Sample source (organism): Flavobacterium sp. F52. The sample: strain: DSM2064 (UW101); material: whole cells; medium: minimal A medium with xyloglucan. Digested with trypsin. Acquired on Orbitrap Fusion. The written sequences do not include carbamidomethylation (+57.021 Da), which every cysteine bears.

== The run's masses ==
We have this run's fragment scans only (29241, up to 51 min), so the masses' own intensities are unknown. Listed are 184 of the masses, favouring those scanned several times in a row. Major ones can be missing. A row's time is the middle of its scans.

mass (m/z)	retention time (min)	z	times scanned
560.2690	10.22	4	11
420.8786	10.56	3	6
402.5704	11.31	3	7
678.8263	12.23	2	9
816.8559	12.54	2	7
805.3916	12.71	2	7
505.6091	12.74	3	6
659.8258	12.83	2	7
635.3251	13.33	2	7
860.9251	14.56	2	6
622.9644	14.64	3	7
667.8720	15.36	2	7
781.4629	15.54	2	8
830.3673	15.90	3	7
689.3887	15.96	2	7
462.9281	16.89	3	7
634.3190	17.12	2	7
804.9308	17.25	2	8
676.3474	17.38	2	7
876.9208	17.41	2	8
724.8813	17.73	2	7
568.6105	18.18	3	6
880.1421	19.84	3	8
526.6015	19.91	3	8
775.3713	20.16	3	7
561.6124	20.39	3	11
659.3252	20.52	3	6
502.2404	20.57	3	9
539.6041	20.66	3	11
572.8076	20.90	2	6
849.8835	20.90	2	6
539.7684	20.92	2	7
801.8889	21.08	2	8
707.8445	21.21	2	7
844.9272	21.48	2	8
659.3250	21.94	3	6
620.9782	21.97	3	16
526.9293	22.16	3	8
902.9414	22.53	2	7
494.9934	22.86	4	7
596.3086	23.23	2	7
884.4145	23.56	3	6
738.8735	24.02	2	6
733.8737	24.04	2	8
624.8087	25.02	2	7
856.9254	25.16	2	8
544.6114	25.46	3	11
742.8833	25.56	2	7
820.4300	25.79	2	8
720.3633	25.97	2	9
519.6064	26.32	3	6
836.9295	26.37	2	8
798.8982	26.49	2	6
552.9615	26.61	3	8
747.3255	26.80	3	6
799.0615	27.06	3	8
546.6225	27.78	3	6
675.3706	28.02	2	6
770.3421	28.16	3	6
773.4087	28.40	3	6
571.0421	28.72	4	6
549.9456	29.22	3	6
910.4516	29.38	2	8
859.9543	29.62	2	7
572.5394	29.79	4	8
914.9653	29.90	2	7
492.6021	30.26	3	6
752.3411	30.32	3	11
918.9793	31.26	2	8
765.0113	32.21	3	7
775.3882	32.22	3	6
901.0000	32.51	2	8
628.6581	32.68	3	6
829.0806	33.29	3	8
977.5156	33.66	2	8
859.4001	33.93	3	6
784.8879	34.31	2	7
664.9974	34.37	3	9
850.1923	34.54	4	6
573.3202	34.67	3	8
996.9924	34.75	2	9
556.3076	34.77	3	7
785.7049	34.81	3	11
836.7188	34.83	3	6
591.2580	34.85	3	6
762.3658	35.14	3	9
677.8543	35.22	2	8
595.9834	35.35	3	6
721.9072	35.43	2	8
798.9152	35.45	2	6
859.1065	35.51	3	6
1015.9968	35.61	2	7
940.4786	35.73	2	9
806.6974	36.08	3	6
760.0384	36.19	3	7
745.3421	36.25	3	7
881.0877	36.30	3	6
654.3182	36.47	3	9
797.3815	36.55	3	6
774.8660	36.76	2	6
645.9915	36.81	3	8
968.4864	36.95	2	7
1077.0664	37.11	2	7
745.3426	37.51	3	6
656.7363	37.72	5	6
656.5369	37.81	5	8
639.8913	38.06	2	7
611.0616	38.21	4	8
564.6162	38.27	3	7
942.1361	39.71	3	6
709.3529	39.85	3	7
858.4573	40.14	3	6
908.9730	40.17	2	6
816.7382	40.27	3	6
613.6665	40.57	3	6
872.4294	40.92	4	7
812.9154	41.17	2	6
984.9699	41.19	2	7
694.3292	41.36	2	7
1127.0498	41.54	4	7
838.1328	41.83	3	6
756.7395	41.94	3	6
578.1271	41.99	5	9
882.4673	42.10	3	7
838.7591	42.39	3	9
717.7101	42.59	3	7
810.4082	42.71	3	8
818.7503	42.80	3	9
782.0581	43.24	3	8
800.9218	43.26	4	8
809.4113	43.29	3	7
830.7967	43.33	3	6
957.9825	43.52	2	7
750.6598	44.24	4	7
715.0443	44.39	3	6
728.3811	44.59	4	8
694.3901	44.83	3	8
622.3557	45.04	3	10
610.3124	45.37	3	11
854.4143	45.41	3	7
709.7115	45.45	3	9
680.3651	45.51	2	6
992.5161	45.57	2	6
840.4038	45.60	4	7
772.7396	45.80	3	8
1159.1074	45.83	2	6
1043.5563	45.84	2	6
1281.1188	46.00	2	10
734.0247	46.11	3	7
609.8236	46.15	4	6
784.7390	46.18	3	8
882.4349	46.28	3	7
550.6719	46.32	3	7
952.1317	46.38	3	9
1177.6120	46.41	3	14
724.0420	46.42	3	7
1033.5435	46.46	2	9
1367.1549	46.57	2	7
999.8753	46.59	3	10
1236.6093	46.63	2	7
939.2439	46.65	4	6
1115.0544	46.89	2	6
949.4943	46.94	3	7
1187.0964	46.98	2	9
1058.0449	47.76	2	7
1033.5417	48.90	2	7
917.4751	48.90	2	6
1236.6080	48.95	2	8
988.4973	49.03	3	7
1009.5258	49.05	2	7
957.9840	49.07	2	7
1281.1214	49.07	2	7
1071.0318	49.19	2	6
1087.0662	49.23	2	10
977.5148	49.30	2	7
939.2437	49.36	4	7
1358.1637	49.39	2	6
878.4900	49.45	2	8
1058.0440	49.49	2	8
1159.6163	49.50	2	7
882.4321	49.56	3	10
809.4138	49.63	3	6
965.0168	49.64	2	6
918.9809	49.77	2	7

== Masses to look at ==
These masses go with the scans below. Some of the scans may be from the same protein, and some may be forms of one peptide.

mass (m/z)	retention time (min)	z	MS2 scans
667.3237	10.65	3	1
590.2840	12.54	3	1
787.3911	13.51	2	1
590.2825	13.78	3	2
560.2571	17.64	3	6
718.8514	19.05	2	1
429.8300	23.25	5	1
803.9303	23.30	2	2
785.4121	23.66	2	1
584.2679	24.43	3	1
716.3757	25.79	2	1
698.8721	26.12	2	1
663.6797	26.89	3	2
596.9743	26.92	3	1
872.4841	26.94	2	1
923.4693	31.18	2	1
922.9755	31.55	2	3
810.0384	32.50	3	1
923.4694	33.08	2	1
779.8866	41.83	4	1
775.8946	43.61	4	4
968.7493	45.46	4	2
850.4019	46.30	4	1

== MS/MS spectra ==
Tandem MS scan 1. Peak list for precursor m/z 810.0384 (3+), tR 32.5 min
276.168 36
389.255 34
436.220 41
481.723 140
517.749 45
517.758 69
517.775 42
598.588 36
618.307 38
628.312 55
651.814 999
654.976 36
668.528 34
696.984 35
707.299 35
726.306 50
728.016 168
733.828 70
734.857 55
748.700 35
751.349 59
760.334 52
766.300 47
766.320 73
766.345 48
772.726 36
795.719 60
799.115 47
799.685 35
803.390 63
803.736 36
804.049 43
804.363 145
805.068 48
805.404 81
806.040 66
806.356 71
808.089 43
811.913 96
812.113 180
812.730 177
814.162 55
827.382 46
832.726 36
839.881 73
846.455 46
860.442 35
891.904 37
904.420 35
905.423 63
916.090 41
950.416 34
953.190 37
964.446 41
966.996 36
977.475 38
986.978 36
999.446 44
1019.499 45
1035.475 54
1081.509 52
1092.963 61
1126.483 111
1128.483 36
What each peak is:
751.349  y5
481.723  y7^2 +PN
651.814  y10^2 +PKD
766.345  y12^2 +ND
839.881  y13^2 +F
977.475  y15^2 +FK
728.016  y17^3 +LD
1126.483  b9
733.828  b12^2 +PKD
804.363  prec-17^3
Suggested sequence: MDLDFKFNDPKDPNHFYER, 0.90
Protein: Bacterial leucyl aminopeptidase (BB050_02931, A0AAC9D3R1, Flavobacterium anhuiense)

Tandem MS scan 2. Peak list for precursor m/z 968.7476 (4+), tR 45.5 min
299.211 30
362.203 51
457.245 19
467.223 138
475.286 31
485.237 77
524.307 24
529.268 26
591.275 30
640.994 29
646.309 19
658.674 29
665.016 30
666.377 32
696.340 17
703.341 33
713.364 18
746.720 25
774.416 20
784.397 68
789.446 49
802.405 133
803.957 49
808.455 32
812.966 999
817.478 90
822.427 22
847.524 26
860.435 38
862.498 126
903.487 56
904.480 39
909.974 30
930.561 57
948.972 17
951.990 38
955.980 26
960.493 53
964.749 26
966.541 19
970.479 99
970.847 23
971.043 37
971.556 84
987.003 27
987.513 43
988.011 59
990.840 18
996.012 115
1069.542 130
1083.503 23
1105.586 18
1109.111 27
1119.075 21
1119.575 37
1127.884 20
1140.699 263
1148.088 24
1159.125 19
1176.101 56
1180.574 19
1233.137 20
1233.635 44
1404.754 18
What each peak is:
362.203  y4
475.286  y5 +I
789.446  y8 +SNL
903.487  y9 +N
860.435  b17^2
909.974  b18^2 +V
960.493  b19^2 +T
996.012  b20^2 +A
1069.542  b21^2 +F
713.364  b21^3
1119.075  b22^2 +V
1176.101  b24^2 +GG
784.397  b24^3
646.309  y12-18^2
696.340  y13-17^2
951.990  b19-17^2
987.003  b20-18^2
987.513  b20-18^2 isotope
988.011  b20-18^2 2nd isotope
1119.575  b22^2 isotope
Suggested sequence: TTTSSILGHILHQSGADVTAFVGGIVENYNSNLIGTGK, 0.90

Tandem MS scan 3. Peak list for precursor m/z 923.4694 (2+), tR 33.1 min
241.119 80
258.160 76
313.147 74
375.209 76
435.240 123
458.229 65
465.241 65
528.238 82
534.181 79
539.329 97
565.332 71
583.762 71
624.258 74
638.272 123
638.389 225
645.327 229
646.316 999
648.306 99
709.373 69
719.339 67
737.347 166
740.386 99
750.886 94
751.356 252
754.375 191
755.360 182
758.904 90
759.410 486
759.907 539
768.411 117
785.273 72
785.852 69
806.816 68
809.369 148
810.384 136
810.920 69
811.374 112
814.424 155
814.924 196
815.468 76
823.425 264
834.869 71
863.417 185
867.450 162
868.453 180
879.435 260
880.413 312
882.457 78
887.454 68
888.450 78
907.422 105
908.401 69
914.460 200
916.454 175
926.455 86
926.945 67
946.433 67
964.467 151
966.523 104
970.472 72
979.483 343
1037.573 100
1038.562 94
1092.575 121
What each peak is:
646.316  y6
809.369  y7 +Y
880.413  y8 +A
979.483  y9 +V
1092.575  y10 +L
759.410  y14^2
823.425  y15^2 +Q
754.375  b7
867.450  b8 +L
966.523  b9 +V
1037.573  b10 +A
750.886  y14-17^2
814.424  y15-18^2
814.924  y15-17^2
879.435  y16-17^2
624.258  b6-17
737.347  b7-17
914.460  prec-18^2
638.389  internal PTNLLV
759.907  y14^2 isotope
868.453  b8 isotope
Suggested sequence: AEQPTNLLVAYPN[+0.9840]STAR, 0.80; or anything else, 0.20

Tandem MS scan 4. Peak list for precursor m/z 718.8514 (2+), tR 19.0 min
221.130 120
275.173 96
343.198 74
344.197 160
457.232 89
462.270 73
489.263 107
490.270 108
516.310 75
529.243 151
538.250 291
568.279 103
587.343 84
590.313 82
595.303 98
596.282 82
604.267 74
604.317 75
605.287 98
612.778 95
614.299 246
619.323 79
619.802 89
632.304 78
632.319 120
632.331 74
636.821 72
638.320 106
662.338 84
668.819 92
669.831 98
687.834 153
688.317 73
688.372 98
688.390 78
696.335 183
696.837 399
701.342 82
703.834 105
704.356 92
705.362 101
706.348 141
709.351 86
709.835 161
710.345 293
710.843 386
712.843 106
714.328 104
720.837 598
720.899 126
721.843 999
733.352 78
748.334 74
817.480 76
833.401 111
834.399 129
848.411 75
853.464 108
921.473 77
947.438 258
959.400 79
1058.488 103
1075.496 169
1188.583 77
What each peak is:
275.173  y2 +QK
489.263  y4 +DV
590.313  y5 +T
704.356  y6 +N
833.401  y7 +E
947.438  y8 +N
1075.496  y9 +Q
538.250  y9^2
1188.583  y10 +I
490.270  b4
604.317  b5 +N
733.352  b6 +E
1058.488  y9-17
529.243  y9-18^2
344.197  b3-18
221.130  a2
462.270  a4
710.345  prec-17^2
343.198  internal TIQ
710.843  prec-17^2 isotope
Suggested sequence: FTIQNENTDVQK, 0.99

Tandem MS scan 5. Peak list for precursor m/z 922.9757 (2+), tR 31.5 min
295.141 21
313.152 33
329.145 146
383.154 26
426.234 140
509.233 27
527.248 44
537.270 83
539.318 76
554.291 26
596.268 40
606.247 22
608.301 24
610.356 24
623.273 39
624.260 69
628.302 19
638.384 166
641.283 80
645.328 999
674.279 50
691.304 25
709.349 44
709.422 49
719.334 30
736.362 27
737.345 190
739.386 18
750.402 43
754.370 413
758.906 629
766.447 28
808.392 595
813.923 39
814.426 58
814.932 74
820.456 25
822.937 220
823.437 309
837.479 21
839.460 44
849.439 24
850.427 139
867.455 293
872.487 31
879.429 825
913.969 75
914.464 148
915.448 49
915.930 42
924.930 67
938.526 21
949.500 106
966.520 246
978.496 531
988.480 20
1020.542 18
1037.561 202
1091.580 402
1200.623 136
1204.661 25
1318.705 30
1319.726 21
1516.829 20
What each peak is:
645.328  y6
808.392  y7 +Y
879.429  y8 +A
978.496  y9 +V
1091.580  y10 +L
1204.661  y11 +L
1318.705  y12 +N
758.906  y14^2 +PT
822.937  y15^2 +Q
329.145  b3 +AEQ
527.248  b5 +PT
641.283  b6 +N
754.370  b7 +L
867.455  b8 +L
966.520  b9 +V
1037.561  b10 +A
1200.623  b11 +Y
628.302  y6-17
813.923  y15-18^2
814.426  y15-17^2
509.233  b5-18
623.273  b6-18
624.260  b6-17
736.362  b7-18
737.345  b7-17
849.439  b8-18
850.427  b8-17
949.500  b9-17
839.460  a8
938.526  a9
913.969  prec-18^2
914.464  prec-17^2
295.141  internal PTN-18
313.152  internal PTN
426.234  internal PTNL
539.318  internal PTNLL
638.384  internal PTNLLV
814.932  y15-17^2 isotope
823.437  y15^2 isotope
Suggested sequence: AEQPTNLLVAYPNSTAR, 0.99

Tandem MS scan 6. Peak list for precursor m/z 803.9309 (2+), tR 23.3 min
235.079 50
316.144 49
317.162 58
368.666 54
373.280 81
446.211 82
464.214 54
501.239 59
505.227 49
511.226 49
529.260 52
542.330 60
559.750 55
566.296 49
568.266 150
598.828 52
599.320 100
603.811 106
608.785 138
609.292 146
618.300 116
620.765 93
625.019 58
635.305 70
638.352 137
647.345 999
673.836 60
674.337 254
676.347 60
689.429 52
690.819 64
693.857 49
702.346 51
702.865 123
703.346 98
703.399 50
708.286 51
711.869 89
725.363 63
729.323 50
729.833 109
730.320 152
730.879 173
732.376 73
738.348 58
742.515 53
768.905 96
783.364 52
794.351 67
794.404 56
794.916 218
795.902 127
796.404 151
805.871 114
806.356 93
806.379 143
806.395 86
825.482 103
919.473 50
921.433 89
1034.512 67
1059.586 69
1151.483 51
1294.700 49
What each peak is:
373.280  y3 +LIK
825.482  y7
1059.586  y9 +SF
598.828  y10^2 +H
647.345  y11^2 +P
711.869  y12^2 +E
635.305  b6
568.266  b10^2
674.337  b12^2 +VL
730.879  b13^2 +I
638.352  y11-18^2
702.865  y12-18^2
703.346  y12-17^2
608.785  b11-18^2
794.916  prec-18^2
609.292  b11-18^2 isotope
Suggested sequence: AIEPHSFHESVLIK, 0.99

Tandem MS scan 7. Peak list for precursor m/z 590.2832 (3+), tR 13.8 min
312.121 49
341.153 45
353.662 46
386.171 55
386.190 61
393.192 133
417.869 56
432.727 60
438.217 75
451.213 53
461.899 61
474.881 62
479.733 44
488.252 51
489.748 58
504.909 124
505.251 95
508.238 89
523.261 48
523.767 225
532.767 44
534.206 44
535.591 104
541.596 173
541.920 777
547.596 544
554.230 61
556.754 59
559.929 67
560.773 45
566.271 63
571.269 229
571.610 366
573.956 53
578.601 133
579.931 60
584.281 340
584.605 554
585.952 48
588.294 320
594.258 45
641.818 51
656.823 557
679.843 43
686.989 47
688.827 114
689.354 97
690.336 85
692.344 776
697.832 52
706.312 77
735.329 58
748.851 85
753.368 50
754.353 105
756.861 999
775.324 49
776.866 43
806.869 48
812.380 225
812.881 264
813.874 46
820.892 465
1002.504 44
What each peak is:
393.192  y3 +MSR
706.312  y6 +PTD
353.662  y6^2
488.252  y8^2 +IR
523.767  y9^2 +A
588.294  y10^2 +E
656.823  y11^2 +H
692.344  y12^2 +A
756.861  y13^2 +E
504.909  y13^3
820.892  y14^2 +Q
547.596  y14^3
386.171  b4
594.258  b6 +AH
688.827  b13^2
754.353  b14^2 +M
479.733  y8-17^2
812.380  y14-17^2
523.261  b10-18^2
584.281  prec-18^3
584.605  prec-17^3
812.881  y14-17^2 isotope
Suggested sequence: GAQEAHEAIRPTDMSR, 0.95
Protein: DNA topoisomerase 1 (topA, A0A444W1P6, Flavobacterium anhuiense)

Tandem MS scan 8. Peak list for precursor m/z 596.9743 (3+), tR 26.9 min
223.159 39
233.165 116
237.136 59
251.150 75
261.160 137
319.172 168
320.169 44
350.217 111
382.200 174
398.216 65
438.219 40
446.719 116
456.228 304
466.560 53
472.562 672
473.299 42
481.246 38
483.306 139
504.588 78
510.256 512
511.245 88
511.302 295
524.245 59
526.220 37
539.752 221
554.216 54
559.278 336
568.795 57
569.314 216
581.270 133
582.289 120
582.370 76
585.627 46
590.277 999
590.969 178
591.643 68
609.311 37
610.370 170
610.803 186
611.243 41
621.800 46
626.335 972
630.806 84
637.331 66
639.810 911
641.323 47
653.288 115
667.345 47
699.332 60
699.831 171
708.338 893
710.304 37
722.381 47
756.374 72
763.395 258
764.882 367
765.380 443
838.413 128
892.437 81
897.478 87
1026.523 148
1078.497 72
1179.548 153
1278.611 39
What each peak is:
319.172  y3 +GSR
456.228  y4 +H
569.314  y5 +L
626.335  y6 +G
763.395  y7 +H
382.200  y7^2
892.437  y8 +E
446.719  y8^2
511.245  y9^2 +E
1078.497  y10 +G
539.752  y10^2
1179.548  y11 +T
590.277  y11^2
1278.611  y12 +V
639.810  y12^2
708.338  y13^2 +H
472.562  y13^3
764.882  y14^2 +L
510.256  y14^3
838.413  y15^2 +F
559.278  y15^3
261.160  b2 +LF
511.302  b4 +LH
610.370  b5 +V
897.478  b8 +TGE
1026.523  b9 +E
582.289  b10^2 +H
610.803  b11^2 +G
667.345  b12^2 +L
438.219  y4-18
609.311  y6-17
581.270  y11-18^2
630.806  y12-18^2
699.332  y13-18^2
699.831  y13-17^2
756.374  y14-17^2
233.165  a2
483.306  a4
582.370  a5
590.969  prec-18^3
251.150  internal LH
350.217  internal LHV
398.216  internal FLH
765.380  y14^2 isotope
Suggested sequence: LFLHVTGEEHGLHGSR, 0.99
Protein: Bacterial leucyl aminopeptidase (BB050_02931, A0AAC9D3R1, Flavobacterium anhuiense)

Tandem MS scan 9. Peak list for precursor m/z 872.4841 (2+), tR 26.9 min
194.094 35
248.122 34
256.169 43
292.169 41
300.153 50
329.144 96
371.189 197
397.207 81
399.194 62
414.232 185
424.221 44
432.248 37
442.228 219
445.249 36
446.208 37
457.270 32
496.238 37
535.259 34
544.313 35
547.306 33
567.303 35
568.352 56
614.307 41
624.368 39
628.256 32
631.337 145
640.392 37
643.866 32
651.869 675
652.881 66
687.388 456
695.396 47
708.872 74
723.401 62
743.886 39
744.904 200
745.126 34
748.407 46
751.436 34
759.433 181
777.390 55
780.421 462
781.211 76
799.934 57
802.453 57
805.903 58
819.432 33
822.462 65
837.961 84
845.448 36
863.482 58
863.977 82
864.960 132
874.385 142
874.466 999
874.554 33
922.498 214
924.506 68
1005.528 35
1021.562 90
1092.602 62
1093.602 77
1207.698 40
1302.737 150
What each peak is:
631.337  y6
759.433  y7 +K
922.498  y8 +Y
1021.562  y9 +V
1092.602  y10 +A
1302.737  y12 +PI
651.869  y12^2
687.388  y13^2 +A
744.904  y14^2 +D
780.421  y15^2 +A
256.169  b3 +ALA
371.189  b4 +D
442.228  b5 +A
723.401  b8 +PIA
822.462  b9 +V
614.307  y6-17
424.221  b5-18
414.232  a5
863.482  prec-18^2
863.977  prec-17^2
300.153  internal LAD
397.207  internal DAPI
544.313  internal PIAVY
1093.602  y10 isotope
Suggested sequence: ALADAPIAVYKGEAVQK, 0.99
Protein: DNA topoisomerase 1 (topA, A0A444W1P6, Flavobacterium anhuiense)

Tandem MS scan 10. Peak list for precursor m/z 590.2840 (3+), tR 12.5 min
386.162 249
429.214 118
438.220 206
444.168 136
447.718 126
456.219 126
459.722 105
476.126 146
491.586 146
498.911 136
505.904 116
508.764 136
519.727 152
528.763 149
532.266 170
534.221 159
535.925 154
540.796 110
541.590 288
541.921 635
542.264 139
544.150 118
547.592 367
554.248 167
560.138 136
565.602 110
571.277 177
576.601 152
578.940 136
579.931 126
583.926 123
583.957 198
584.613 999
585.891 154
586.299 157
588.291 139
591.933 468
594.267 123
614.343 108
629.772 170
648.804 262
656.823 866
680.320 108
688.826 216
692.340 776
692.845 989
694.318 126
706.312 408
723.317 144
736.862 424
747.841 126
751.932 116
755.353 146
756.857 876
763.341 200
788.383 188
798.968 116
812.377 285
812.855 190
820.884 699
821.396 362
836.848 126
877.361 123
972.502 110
Same precursor as scan 7. The peaks in common include that scan's b13^2, y6, y10^2, y11^2, y12^2, y13^2, y14^2 and y14^3.
What each peak is:
706.312  y6
588.291  y10^2
656.823  y11^2 +H
692.340  y12^2 +A
756.857  y13^2 +E
820.884  y14^2 +Q
547.592  y14^3
571.277  y15^3 +A
386.162  b4
594.267  b6 +AH
723.317  b7 +E
532.266  b10^2 +AIR
688.826  b13^2 +PTD
747.841  y13-18^2
812.377  y14-17^2
680.320  b13-17^2
584.613  prec-17^3
692.845  y12^2 isotope
Suggested sequence: GAQEAHEAIRPTDMSR, 0.80; or GAQEAHEAIRPTDM[+15.9949]AR, 0.05
Different peptides fit this precursor.
Protein: DNA topoisomerase 1 (topA, A0A444W1P6, Flavobacterium anhuiense), if the peptide is right

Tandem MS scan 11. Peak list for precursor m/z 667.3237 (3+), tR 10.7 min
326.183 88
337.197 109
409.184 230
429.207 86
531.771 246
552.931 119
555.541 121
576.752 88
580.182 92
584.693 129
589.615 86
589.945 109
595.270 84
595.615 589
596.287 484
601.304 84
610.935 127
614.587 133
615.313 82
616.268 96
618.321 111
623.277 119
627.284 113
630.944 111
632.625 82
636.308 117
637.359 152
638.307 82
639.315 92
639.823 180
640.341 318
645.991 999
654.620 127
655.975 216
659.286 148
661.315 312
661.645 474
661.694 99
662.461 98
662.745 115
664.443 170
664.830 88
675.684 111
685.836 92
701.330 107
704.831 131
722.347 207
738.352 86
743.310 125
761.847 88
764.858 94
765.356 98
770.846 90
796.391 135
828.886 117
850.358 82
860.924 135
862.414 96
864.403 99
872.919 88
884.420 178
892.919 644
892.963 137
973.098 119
What each peak is:
409.184  y3 +M[+15.9949]SR
531.771  y9^2
596.287  y10^2 +E
664.830  y11^2 +H
764.858  y13^2 +EA
828.886  y14^2 +Q
864.403  y15^2 +A
892.919  y16^2 +G
595.615  y16^3
638.307  y17^3 +K
601.304  b6
639.823  b12^2
796.391  b15^2 +PTD
884.420  y16-17^2
326.183  b4-18
645.991  prec-64^3
661.315  prec-18^3
661.645  prec-17^3
765.356  y13^2 isotope
Suggested sequence: SKGAQEAHEAIRPTDM[+15.9949]SR, 0.99
Protein: a variant or close relative of DNA topoisomerase 1 (topA, A0A444W1P6, Flavobacterium anhuiense)

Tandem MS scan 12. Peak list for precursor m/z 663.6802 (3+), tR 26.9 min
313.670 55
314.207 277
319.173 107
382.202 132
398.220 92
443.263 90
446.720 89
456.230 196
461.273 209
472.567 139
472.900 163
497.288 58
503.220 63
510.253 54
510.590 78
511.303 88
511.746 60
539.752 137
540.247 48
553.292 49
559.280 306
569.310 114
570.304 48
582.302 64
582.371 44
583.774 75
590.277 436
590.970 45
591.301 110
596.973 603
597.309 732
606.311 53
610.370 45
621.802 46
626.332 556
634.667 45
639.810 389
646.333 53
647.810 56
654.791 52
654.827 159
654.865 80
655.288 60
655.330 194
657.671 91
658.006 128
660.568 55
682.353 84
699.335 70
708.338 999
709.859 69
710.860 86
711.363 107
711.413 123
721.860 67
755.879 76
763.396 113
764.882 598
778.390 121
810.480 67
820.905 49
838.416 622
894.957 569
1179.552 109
Compared with scan 8, this peptide measures about 200.12 Da heavier. Shared peaks include that scan's y10^2, y11, y11^2, y12^2, y13^2, y14^2, y15^2 and y15^3. Shifted by that mass, divided by the ion's charge: scan 8's b2 to 461.273 (b4 here), b4 to 711.413 (b6 here), b5 to 810.480 (b7 here), b10^2 to 682.353 (b12^2 here), b11^2 to 710.860 (b13^2 here).
What each peak is:
319.173  y3 +GSR
456.230  y4 +H
569.310  y5 +L
626.332  y6 +G
313.670  y6^2
763.396  y7 +H
382.202  y7^2
446.720  y8^2 +E
539.752  y10^2 +GE
1179.552  y11 +T
590.277  y11^2
639.810  y12^2 +V
708.338  y13^2 +H
764.882  y14^2 +L
838.416  y15^2 +F
559.280  y15^3
894.957  y16^2 +L
596.973  y16^3
634.667  y17^3 +I
314.207  b3 +SIL
461.273  b4 +F
711.413  b6 +LH
810.480  b7 +V
682.353  b12^2
710.860  b13^2 +G
699.335  y13-18^2
755.879  y14-18^2
443.263  b4-18
657.671  prec-18^3
658.006  prec-17^3
398.220  internal FLH
497.288  internal FLHV
511.303  internal LFLH
597.309  y16^3 isotope
711.363  b13^2 isotope
Suggested sequence: SILFLHVTGEEHGLHGSR, 0.99
Protein: Bacterial leucyl aminopeptidase (BB050_02931, A0AAC9D3R1, Flavobacterium anhuiense)

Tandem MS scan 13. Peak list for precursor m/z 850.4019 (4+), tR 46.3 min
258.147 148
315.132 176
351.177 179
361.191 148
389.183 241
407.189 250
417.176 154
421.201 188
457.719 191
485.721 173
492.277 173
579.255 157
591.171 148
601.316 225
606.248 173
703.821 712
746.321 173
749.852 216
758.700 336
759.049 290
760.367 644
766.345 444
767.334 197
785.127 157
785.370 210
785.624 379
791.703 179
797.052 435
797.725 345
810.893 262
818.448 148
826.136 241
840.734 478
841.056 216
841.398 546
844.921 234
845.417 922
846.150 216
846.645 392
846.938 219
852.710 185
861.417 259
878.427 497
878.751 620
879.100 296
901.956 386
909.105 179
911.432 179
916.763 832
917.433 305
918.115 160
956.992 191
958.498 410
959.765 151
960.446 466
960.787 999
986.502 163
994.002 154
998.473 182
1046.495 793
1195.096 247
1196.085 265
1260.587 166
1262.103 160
What each peak is:
606.248  y5
485.721  y9^2
703.821  y13^2
760.367  y14^2 +I
845.417  y16^2 +AV
901.956  y17^2 +L
958.498  y18^2 +L
758.700  y21^3 +DNE
1195.096  y22^2 +D
797.052  y22^3
1260.587  y23^2 +M
840.734  y23^3
878.427  y24^3 +I
916.763  y25^3 +D
960.446  y26^3 +M
407.189  b4
766.345  b7 +LMD
1046.495  b29^3
389.183  b4-18
861.417  b8-18
846.150  prec-17^4
960.787  y26^3 isotope
Suggested sequence: VYSGLMDIMDDNELLAVIGHEIGHVAN[+0.9840]NDSR, 0.85; or VYSGLMDIMDDNELIAVIGHEIGHVANN[+0.9840]DSR, 0.05; or VYSGLMDIMDDNELIAVIGHEIGHVAN[+0.9840]NDSR, 0.05
Protein: Peptidase M48, Ste24p (NU08_4233, A0A444VTE6, Flavobacterium anhuiense)

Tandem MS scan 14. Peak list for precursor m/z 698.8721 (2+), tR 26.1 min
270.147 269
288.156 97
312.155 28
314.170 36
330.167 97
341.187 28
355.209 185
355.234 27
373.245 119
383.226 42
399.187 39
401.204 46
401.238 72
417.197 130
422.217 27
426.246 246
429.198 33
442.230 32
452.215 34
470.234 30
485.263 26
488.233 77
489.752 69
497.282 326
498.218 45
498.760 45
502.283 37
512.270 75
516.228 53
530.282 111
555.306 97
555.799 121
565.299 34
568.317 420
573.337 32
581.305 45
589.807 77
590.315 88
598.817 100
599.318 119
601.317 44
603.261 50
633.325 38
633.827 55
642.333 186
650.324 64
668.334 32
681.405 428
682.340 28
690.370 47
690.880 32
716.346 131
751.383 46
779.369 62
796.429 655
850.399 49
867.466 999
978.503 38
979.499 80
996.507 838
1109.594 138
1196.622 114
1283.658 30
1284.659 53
What each peak is:
355.209  y3 +HAK
426.246  y4 +A
497.282  y5 +A
568.317  y6 +A
681.405  y7 +L
796.429  y8 +D
867.466  y9 +A
996.507  y10 +E
498.760  y10^2
1109.594  y11 +L
555.306  y11^2
1196.622  y12 +S
598.817  y12^2
1283.658  y13 +S
642.333  y13^2
288.156  b3 +ISS
401.238  b4 +L
530.282  b5 +E
601.317  b6 +A
716.346  b7 +D
978.503  y10-18
489.752  y10-18^2
589.807  y12-18^2
633.325  y13-18^2
633.827  y13-17^2
270.147  b3-18
383.226  b4-18
512.270  b5-18
581.305  b12-18^2
373.245  a4
502.283  a5
690.370  prec-17^2
312.155  internal SLE-18
314.170  internal LEA
330.167  internal SLE
401.204  internal SLEA
417.197  internal SSLE
429.198  internal LEAD
599.318  y12^2 isotope
Suggested sequence: ISSLEADLAAAHAK, 0.99

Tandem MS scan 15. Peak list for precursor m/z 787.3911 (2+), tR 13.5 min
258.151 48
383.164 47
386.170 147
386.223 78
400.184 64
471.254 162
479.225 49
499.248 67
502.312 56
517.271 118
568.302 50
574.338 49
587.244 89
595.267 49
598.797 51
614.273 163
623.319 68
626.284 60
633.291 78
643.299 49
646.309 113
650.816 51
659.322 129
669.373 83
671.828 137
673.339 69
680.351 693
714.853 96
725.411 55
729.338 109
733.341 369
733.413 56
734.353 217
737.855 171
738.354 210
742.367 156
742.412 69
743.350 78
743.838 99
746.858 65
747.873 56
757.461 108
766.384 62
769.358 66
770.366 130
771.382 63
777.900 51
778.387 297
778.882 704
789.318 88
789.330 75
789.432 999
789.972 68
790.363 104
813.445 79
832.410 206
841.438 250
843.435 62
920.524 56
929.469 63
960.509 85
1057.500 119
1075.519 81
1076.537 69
What each peak is:
517.271  y4
646.309  y5 +E
733.341  y6 +S
832.410  y7 +V
960.509  y8 +K
1075.519  y9 +D
623.319  y11^2 +GL
680.351  y12^2 +N
737.855  y13^2 +D
386.170  b4
499.248  b5 +L
614.273  b6 +D
742.367  b7 +K
841.438  b8 +V
1057.500  b10 +SE
671.828  y12-17^2
729.338  y13-17^2
471.254  a5
813.445  a8
778.387  prec-18^2
778.882  prec-17^2
738.354  y13^2 isotope
Suggested sequence: VDNGLDKVSENQQK, 0.99

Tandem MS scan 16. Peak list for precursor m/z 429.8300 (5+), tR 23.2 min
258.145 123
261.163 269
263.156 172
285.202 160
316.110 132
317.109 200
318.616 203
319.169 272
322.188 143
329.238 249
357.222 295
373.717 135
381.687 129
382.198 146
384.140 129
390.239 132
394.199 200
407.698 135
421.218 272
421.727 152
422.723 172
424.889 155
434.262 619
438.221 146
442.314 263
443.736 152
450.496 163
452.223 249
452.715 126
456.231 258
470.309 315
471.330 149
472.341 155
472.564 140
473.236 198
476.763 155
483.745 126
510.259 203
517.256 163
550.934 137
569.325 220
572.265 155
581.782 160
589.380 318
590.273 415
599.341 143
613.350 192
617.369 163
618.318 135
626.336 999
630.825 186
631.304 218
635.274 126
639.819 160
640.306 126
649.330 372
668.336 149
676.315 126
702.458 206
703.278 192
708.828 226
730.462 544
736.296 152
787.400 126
Compared with scan 12, this peptide measures about 156.09 Da heavier. Recurring here: that scan's y3, y4, y5, y6, y7^2, y11^2 and y12^2. Moved by the same mass: that scan's b3 to 470.309 (b4 here), b4 to 617.369 (b5 here).
What each peak is:
319.169  y3 +GSR
456.231  y4 +H
569.325  y5 +L
626.336  y6 +G
382.198  y7^2 +H
590.273  y11^2
639.819  y12^2 +V
472.564  y13^3 +H
510.259  y14^3 +L
357.222  b3 +RSI
470.309  b4 +L
617.369  b5 +F
730.462  b6 +L
434.262  b7^2 +H
438.221  y4-18
631.304  y12-17^2
442.314  a4
589.380  a5
258.145  internal VTG
Suggested sequence: RSILFLHVTGEEHGLHGSR, 0.99
Protein: Bacterial leucyl aminopeptidase (BB050_02931, A0AAC9D3R1, Flavobacterium anhuiense)

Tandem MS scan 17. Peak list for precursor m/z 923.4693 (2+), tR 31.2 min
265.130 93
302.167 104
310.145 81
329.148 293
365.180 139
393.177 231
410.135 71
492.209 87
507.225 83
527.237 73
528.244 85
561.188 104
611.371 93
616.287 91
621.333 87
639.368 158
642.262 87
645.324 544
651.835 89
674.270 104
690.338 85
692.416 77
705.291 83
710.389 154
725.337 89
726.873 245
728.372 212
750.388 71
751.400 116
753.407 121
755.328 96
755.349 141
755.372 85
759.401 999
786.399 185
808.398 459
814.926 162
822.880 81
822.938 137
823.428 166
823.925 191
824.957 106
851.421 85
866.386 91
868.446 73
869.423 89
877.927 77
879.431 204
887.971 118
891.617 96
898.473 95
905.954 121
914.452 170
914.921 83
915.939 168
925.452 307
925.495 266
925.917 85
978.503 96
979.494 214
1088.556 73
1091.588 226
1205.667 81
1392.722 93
Compared with scan 5, the neutral mass is about 0.99 Da heavier. Recurring here: scan 5's b3, b5, y6, y7, y8, y9 and y10. Shifted by that mass, divided by the ion's charge: scan 5's b6 to 642.262, b7 to 755.349, b8 to 868.446, y14^2 to 759.401, y15^2 to 823.428.
What each peak is:
645.324  y6
808.398  y7 +Y
879.431  y8 +A
978.503  y9 +V
1091.588  y10 +L
759.401  y14^2
823.428  y15^2 +Q
329.148  b3 +AEQ
527.237  b5 +PT
642.262  b6 +N[+0.9840]
755.349  b7 +L
868.446  b8 +L
651.835  y12-17^2
750.388  y14-18^2
814.926  y15-17^2
851.421  b8-17
914.452  prec-18^2
639.368  internal PTN[+0.9840]LLV
823.925  y15^2 isotope
Suggested sequence: AEQPTN[+0.9840]LLVAYPNSTAR, 0.95

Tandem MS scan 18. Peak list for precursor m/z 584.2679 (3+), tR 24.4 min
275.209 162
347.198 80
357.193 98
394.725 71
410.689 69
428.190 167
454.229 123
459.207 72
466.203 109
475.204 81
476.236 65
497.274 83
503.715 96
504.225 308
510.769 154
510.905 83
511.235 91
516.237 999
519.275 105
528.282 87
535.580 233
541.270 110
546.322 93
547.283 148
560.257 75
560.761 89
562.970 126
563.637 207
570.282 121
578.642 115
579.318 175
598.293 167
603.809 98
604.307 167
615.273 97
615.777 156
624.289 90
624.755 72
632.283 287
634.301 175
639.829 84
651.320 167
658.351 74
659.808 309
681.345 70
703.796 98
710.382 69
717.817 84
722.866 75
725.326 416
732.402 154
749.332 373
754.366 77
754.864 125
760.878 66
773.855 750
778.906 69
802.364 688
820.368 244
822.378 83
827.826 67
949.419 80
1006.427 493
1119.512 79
What each peak is:
275.209  y2 +KK
519.275  y4 +ED
634.301  y5 +D
749.332  y6 +D
820.368  y7 +A
410.689  y7^2
949.419  y8 +E
475.204  y8^2
1006.427  y9 +G
503.715  y9^2
1119.512  y10 +I
560.257  y10^2
624.289  y11^2 +Q
659.808  y12^2 +A
725.326  y13^2 +M
773.855  y14^2 +P
516.237  y14^3
802.364  y15^2 +G
504.225  b5
632.283  b6 +Q
466.203  y8-18^2
615.777  y11-17^2
560.761  y10^2 isotope
Suggested sequence: FGPMAQIGEADDEDKK, 0.99
Protein: DNA topoisomerase 1 (topA, A0A444W1P6, Flavobacterium anhuiense)

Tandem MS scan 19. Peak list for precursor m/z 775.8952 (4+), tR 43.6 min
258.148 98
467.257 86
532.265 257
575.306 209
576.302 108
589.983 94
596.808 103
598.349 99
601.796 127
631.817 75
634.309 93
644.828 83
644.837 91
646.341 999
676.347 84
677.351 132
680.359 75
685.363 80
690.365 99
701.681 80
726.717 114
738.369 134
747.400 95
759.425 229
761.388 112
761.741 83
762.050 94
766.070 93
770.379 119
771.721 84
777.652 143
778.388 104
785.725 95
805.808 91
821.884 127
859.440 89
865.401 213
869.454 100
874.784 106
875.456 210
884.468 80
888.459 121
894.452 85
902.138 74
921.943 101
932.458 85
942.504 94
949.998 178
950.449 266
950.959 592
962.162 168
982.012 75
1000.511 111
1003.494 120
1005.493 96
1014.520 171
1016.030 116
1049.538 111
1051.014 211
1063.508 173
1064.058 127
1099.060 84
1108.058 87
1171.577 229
What each peak is:
575.306  y5
646.341  y6 +A
759.425  y7 +I
888.459  y8 +E
1003.494  y9 +D
601.796  y11^2 +QA
874.784  y23^3
962.162  y25^3 +YV
1000.511  y26^3 +D
884.468  b15^2
589.983  b15^3
949.998  b16^2 +M
676.347  b17^3 +Q
1049.538  b18^2 +A
738.369  b19^3 +D
1171.577  b20^2 +E
258.148  y2-18
875.456  b15-18^2
1005.493  b17-17^2
Suggested sequence: TDYVDLFLLHRPSPLMQADEIAEAVEK, 0.90

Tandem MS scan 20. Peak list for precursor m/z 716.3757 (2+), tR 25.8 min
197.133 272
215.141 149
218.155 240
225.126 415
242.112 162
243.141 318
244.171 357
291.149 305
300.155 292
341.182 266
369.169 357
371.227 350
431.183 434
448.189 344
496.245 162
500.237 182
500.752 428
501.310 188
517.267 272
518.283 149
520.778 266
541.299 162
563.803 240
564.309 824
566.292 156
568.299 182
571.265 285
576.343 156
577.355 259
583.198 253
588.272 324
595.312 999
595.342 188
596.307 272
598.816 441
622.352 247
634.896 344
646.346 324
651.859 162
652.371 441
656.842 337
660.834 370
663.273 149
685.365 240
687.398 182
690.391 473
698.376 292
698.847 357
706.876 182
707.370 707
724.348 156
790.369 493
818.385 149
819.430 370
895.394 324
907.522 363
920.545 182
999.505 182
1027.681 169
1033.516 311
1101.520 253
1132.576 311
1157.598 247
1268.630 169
What each peak is:
576.343  y5
690.391  y6 +N
819.430  y7 +E
1033.516  y9 +DV
517.267  y9^2
595.312  y11^2 +GV
651.859  y12^2 +I
300.155  b3 +EIG
225.126  b2-18
496.245  b5-18
724.348  b7-18
1268.630  b12-17
215.141  a2
707.370  prec-18^2
Suggested sequence: EIGVDVENGFKPK, 0.99
Protein: DNA topoisomerase 1 (topA, A0A444W1P6, Flavobacterium anhuiense)

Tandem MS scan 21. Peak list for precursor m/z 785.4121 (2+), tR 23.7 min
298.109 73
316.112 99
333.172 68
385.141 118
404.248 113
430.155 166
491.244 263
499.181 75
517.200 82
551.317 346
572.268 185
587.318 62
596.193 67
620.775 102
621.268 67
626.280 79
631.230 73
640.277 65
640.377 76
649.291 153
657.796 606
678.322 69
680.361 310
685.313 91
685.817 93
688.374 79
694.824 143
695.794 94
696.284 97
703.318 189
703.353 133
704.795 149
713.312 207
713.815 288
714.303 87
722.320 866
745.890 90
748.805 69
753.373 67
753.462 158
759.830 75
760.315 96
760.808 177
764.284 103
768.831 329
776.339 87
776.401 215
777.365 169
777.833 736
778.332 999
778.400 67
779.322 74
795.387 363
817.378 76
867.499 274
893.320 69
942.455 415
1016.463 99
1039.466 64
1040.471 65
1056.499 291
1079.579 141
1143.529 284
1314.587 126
What each peak is:
333.172  y3 +GEK
491.244  y5 +GT
703.318  y7 +PD
817.378  y8 +N
640.377  b6
753.462  b7 +I
867.499  b8 +N
1079.579  b10 +PD
685.313  y7-18
703.353  b14-18^2
776.401  prec-18^2
Suggested sequence: RAGILEINPDGTGEK, 0.90

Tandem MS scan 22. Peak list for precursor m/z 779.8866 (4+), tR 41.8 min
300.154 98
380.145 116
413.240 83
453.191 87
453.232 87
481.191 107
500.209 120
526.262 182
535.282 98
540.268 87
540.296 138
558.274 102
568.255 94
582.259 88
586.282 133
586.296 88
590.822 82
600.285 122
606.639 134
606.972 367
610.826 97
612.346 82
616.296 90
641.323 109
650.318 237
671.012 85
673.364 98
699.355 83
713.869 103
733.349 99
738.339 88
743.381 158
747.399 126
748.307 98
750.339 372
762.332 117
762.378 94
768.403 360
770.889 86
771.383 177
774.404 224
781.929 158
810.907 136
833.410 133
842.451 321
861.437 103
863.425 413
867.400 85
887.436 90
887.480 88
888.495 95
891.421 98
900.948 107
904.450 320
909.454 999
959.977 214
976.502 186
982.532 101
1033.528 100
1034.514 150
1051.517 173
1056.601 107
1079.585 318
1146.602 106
What each peak is:
612.346  y5
743.381  y6 +M
842.451  y7 +V
909.454  y16^2
606.639  y16^3
959.977  y17^2 +T
300.154  b3 +ALD
833.410  b7
904.450  b8 +A
1051.517  b9 +F
526.262  b9^2
650.318  b11^2 +FT
900.948  y16-17^2
Suggested sequence: ALDNKYQAFFTPTEDGVYTIVMQHTVK, 0.90

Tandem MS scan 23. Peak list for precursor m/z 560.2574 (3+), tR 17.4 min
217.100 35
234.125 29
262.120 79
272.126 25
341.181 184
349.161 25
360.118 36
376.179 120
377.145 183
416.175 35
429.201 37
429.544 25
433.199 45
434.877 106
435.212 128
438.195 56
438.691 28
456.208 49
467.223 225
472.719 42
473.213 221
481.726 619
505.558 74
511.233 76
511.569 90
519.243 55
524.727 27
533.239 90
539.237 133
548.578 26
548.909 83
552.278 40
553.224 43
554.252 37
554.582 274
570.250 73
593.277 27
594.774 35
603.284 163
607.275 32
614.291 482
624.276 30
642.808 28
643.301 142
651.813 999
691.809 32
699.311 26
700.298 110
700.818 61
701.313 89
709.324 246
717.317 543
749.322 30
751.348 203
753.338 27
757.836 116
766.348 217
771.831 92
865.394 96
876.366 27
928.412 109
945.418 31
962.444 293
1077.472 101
Against scan 1, the neutral mass is about 749.34 Da lighter. The peaks in common include scan 1's y5, y7^2, y10^2 and y12^2. Shifted by that mass: that scan's b9 to 377.145 (b3 here).
What each peak is:
467.223  y3 +YER
614.291  y4 +F
751.348  y5 +H
376.179  y5^2
865.394  y6 +N
433.199  y6^2
962.444  y7 +P
481.726  y7^2
1077.472  y8 +D
539.237  y8^2
603.284  y9^2 +K
651.813  y10^2 +P
434.877  y10^3
709.324  y11^2 +D
766.348  y12^2 +N
511.233  y12^3
262.120  b2 +FN
377.145  b3 +D
717.317  b6 +PKD
928.412  b8 +PN
533.239  b9^2 +H
945.418  y7-17
472.719  y7-18^2
473.213  y7-17^2
594.774  y9-17^2
642.808  y10-18^2
643.301  y10-17^2
700.818  y11-17^2
757.836  y12-17^2
360.118  b3-17
699.311  b6-18
700.298  b6-17
524.727  b9-17^2
234.125  a2
554.252  prec-18^3
554.582  prec-17^3
341.181  internal DPK
349.161  internal PNH
456.208  internal DPKD
552.278  internal PKDPN
435.212  y10^3 isotope
511.569  y12^3 isotope
Suggested sequence: FNDPKDPNHFYER, 0.99
Protein: Bacterial leucyl aminopeptidase (BB050_02931, A0AAC9D3R1, Flavobacterium anhuiense)

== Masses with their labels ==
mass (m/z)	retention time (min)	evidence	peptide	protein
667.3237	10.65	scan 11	SKGAQEAHEAIRPTDM[+15.9949]SR	a variant or close relative of topA
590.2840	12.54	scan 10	GAQEAHEAIRPTDMSR (uncertain)	topA, if the peptide is right
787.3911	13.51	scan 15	VDNGLDKVSENQQK	-
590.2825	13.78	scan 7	GAQEAHEAIRPTDMSR	topA
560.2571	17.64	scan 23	FNDPKDPNHFYER	Bacterial leucyl aminopeptidase (A0AAC9D3R1)
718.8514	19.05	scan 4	FTIQNENTDVQK	-
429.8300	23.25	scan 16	RSILFLHVTGEEHGLHGSR	Bacterial leucyl aminopeptidase (A0AAC9D3R1)
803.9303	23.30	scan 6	AIEPHSFHESVLIK	-
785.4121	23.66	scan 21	RAGILEINPDGTGEK	-
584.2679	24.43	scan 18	FGPMAQIGEADDEDKK	topA
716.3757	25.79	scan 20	EIGVDVENGFKPK	topA
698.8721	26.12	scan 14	ISSLEADLAAAHAK	-
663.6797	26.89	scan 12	SILFLHVTGEEHGLHGSR	Bacterial leucyl aminopeptidase (A0AAC9D3R1)
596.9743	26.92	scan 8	LFLHVTGEEHGLHGSR	Bacterial leucyl aminopeptidase (A0AAC9D3R1)
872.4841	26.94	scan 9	ALADAPIAVYKGEAVQK	topA
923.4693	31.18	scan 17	AEQPTN[+0.9840]LLVAYPNSTAR	-
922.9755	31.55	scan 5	AEQPTNLLVAYPNSTAR	-
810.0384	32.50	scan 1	MDLDFKFNDPKDPNHFYER	Bacterial leucyl aminopeptidase (A0AAC9D3R1)
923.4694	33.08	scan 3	AEQPTNLLVAYPN[+0.9840]STAR (uncertain)	-
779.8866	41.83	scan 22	ALDNKYQAFFTPTEDGVYTIVMQHTVK	-
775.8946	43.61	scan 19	TDYVDLFLLHRPSPLMQADEIAEAVEK	-
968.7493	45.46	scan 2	TTTSSILGHILHQSGADVTAFVGGIVENYNSNLIGTGK	-
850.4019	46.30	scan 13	VYSGLMDIMDDNELLAVIGHEIGHVAN[+0.9840]NDSR (site uncertain)	Peptidase M48, Ste24p (A0A444VTE6)

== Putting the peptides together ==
- Scans 1, 8, 12, 16 and 23: 5 peptides of Bacterial leucyl aminopeptidase (BB050_02931, A0AAC9D3R1, Flavobacterium anhuiense). These scans cover residues 175-193 and 255-273 of its 338 residues.
- Scans 7, 9, 11, 18 and 20: 5 peptides of DNA topoisomerase 1 (topA, A0A444W1P6, Flavobacterium anhuiense) or of its close relatives. Scan 10 may belong here too.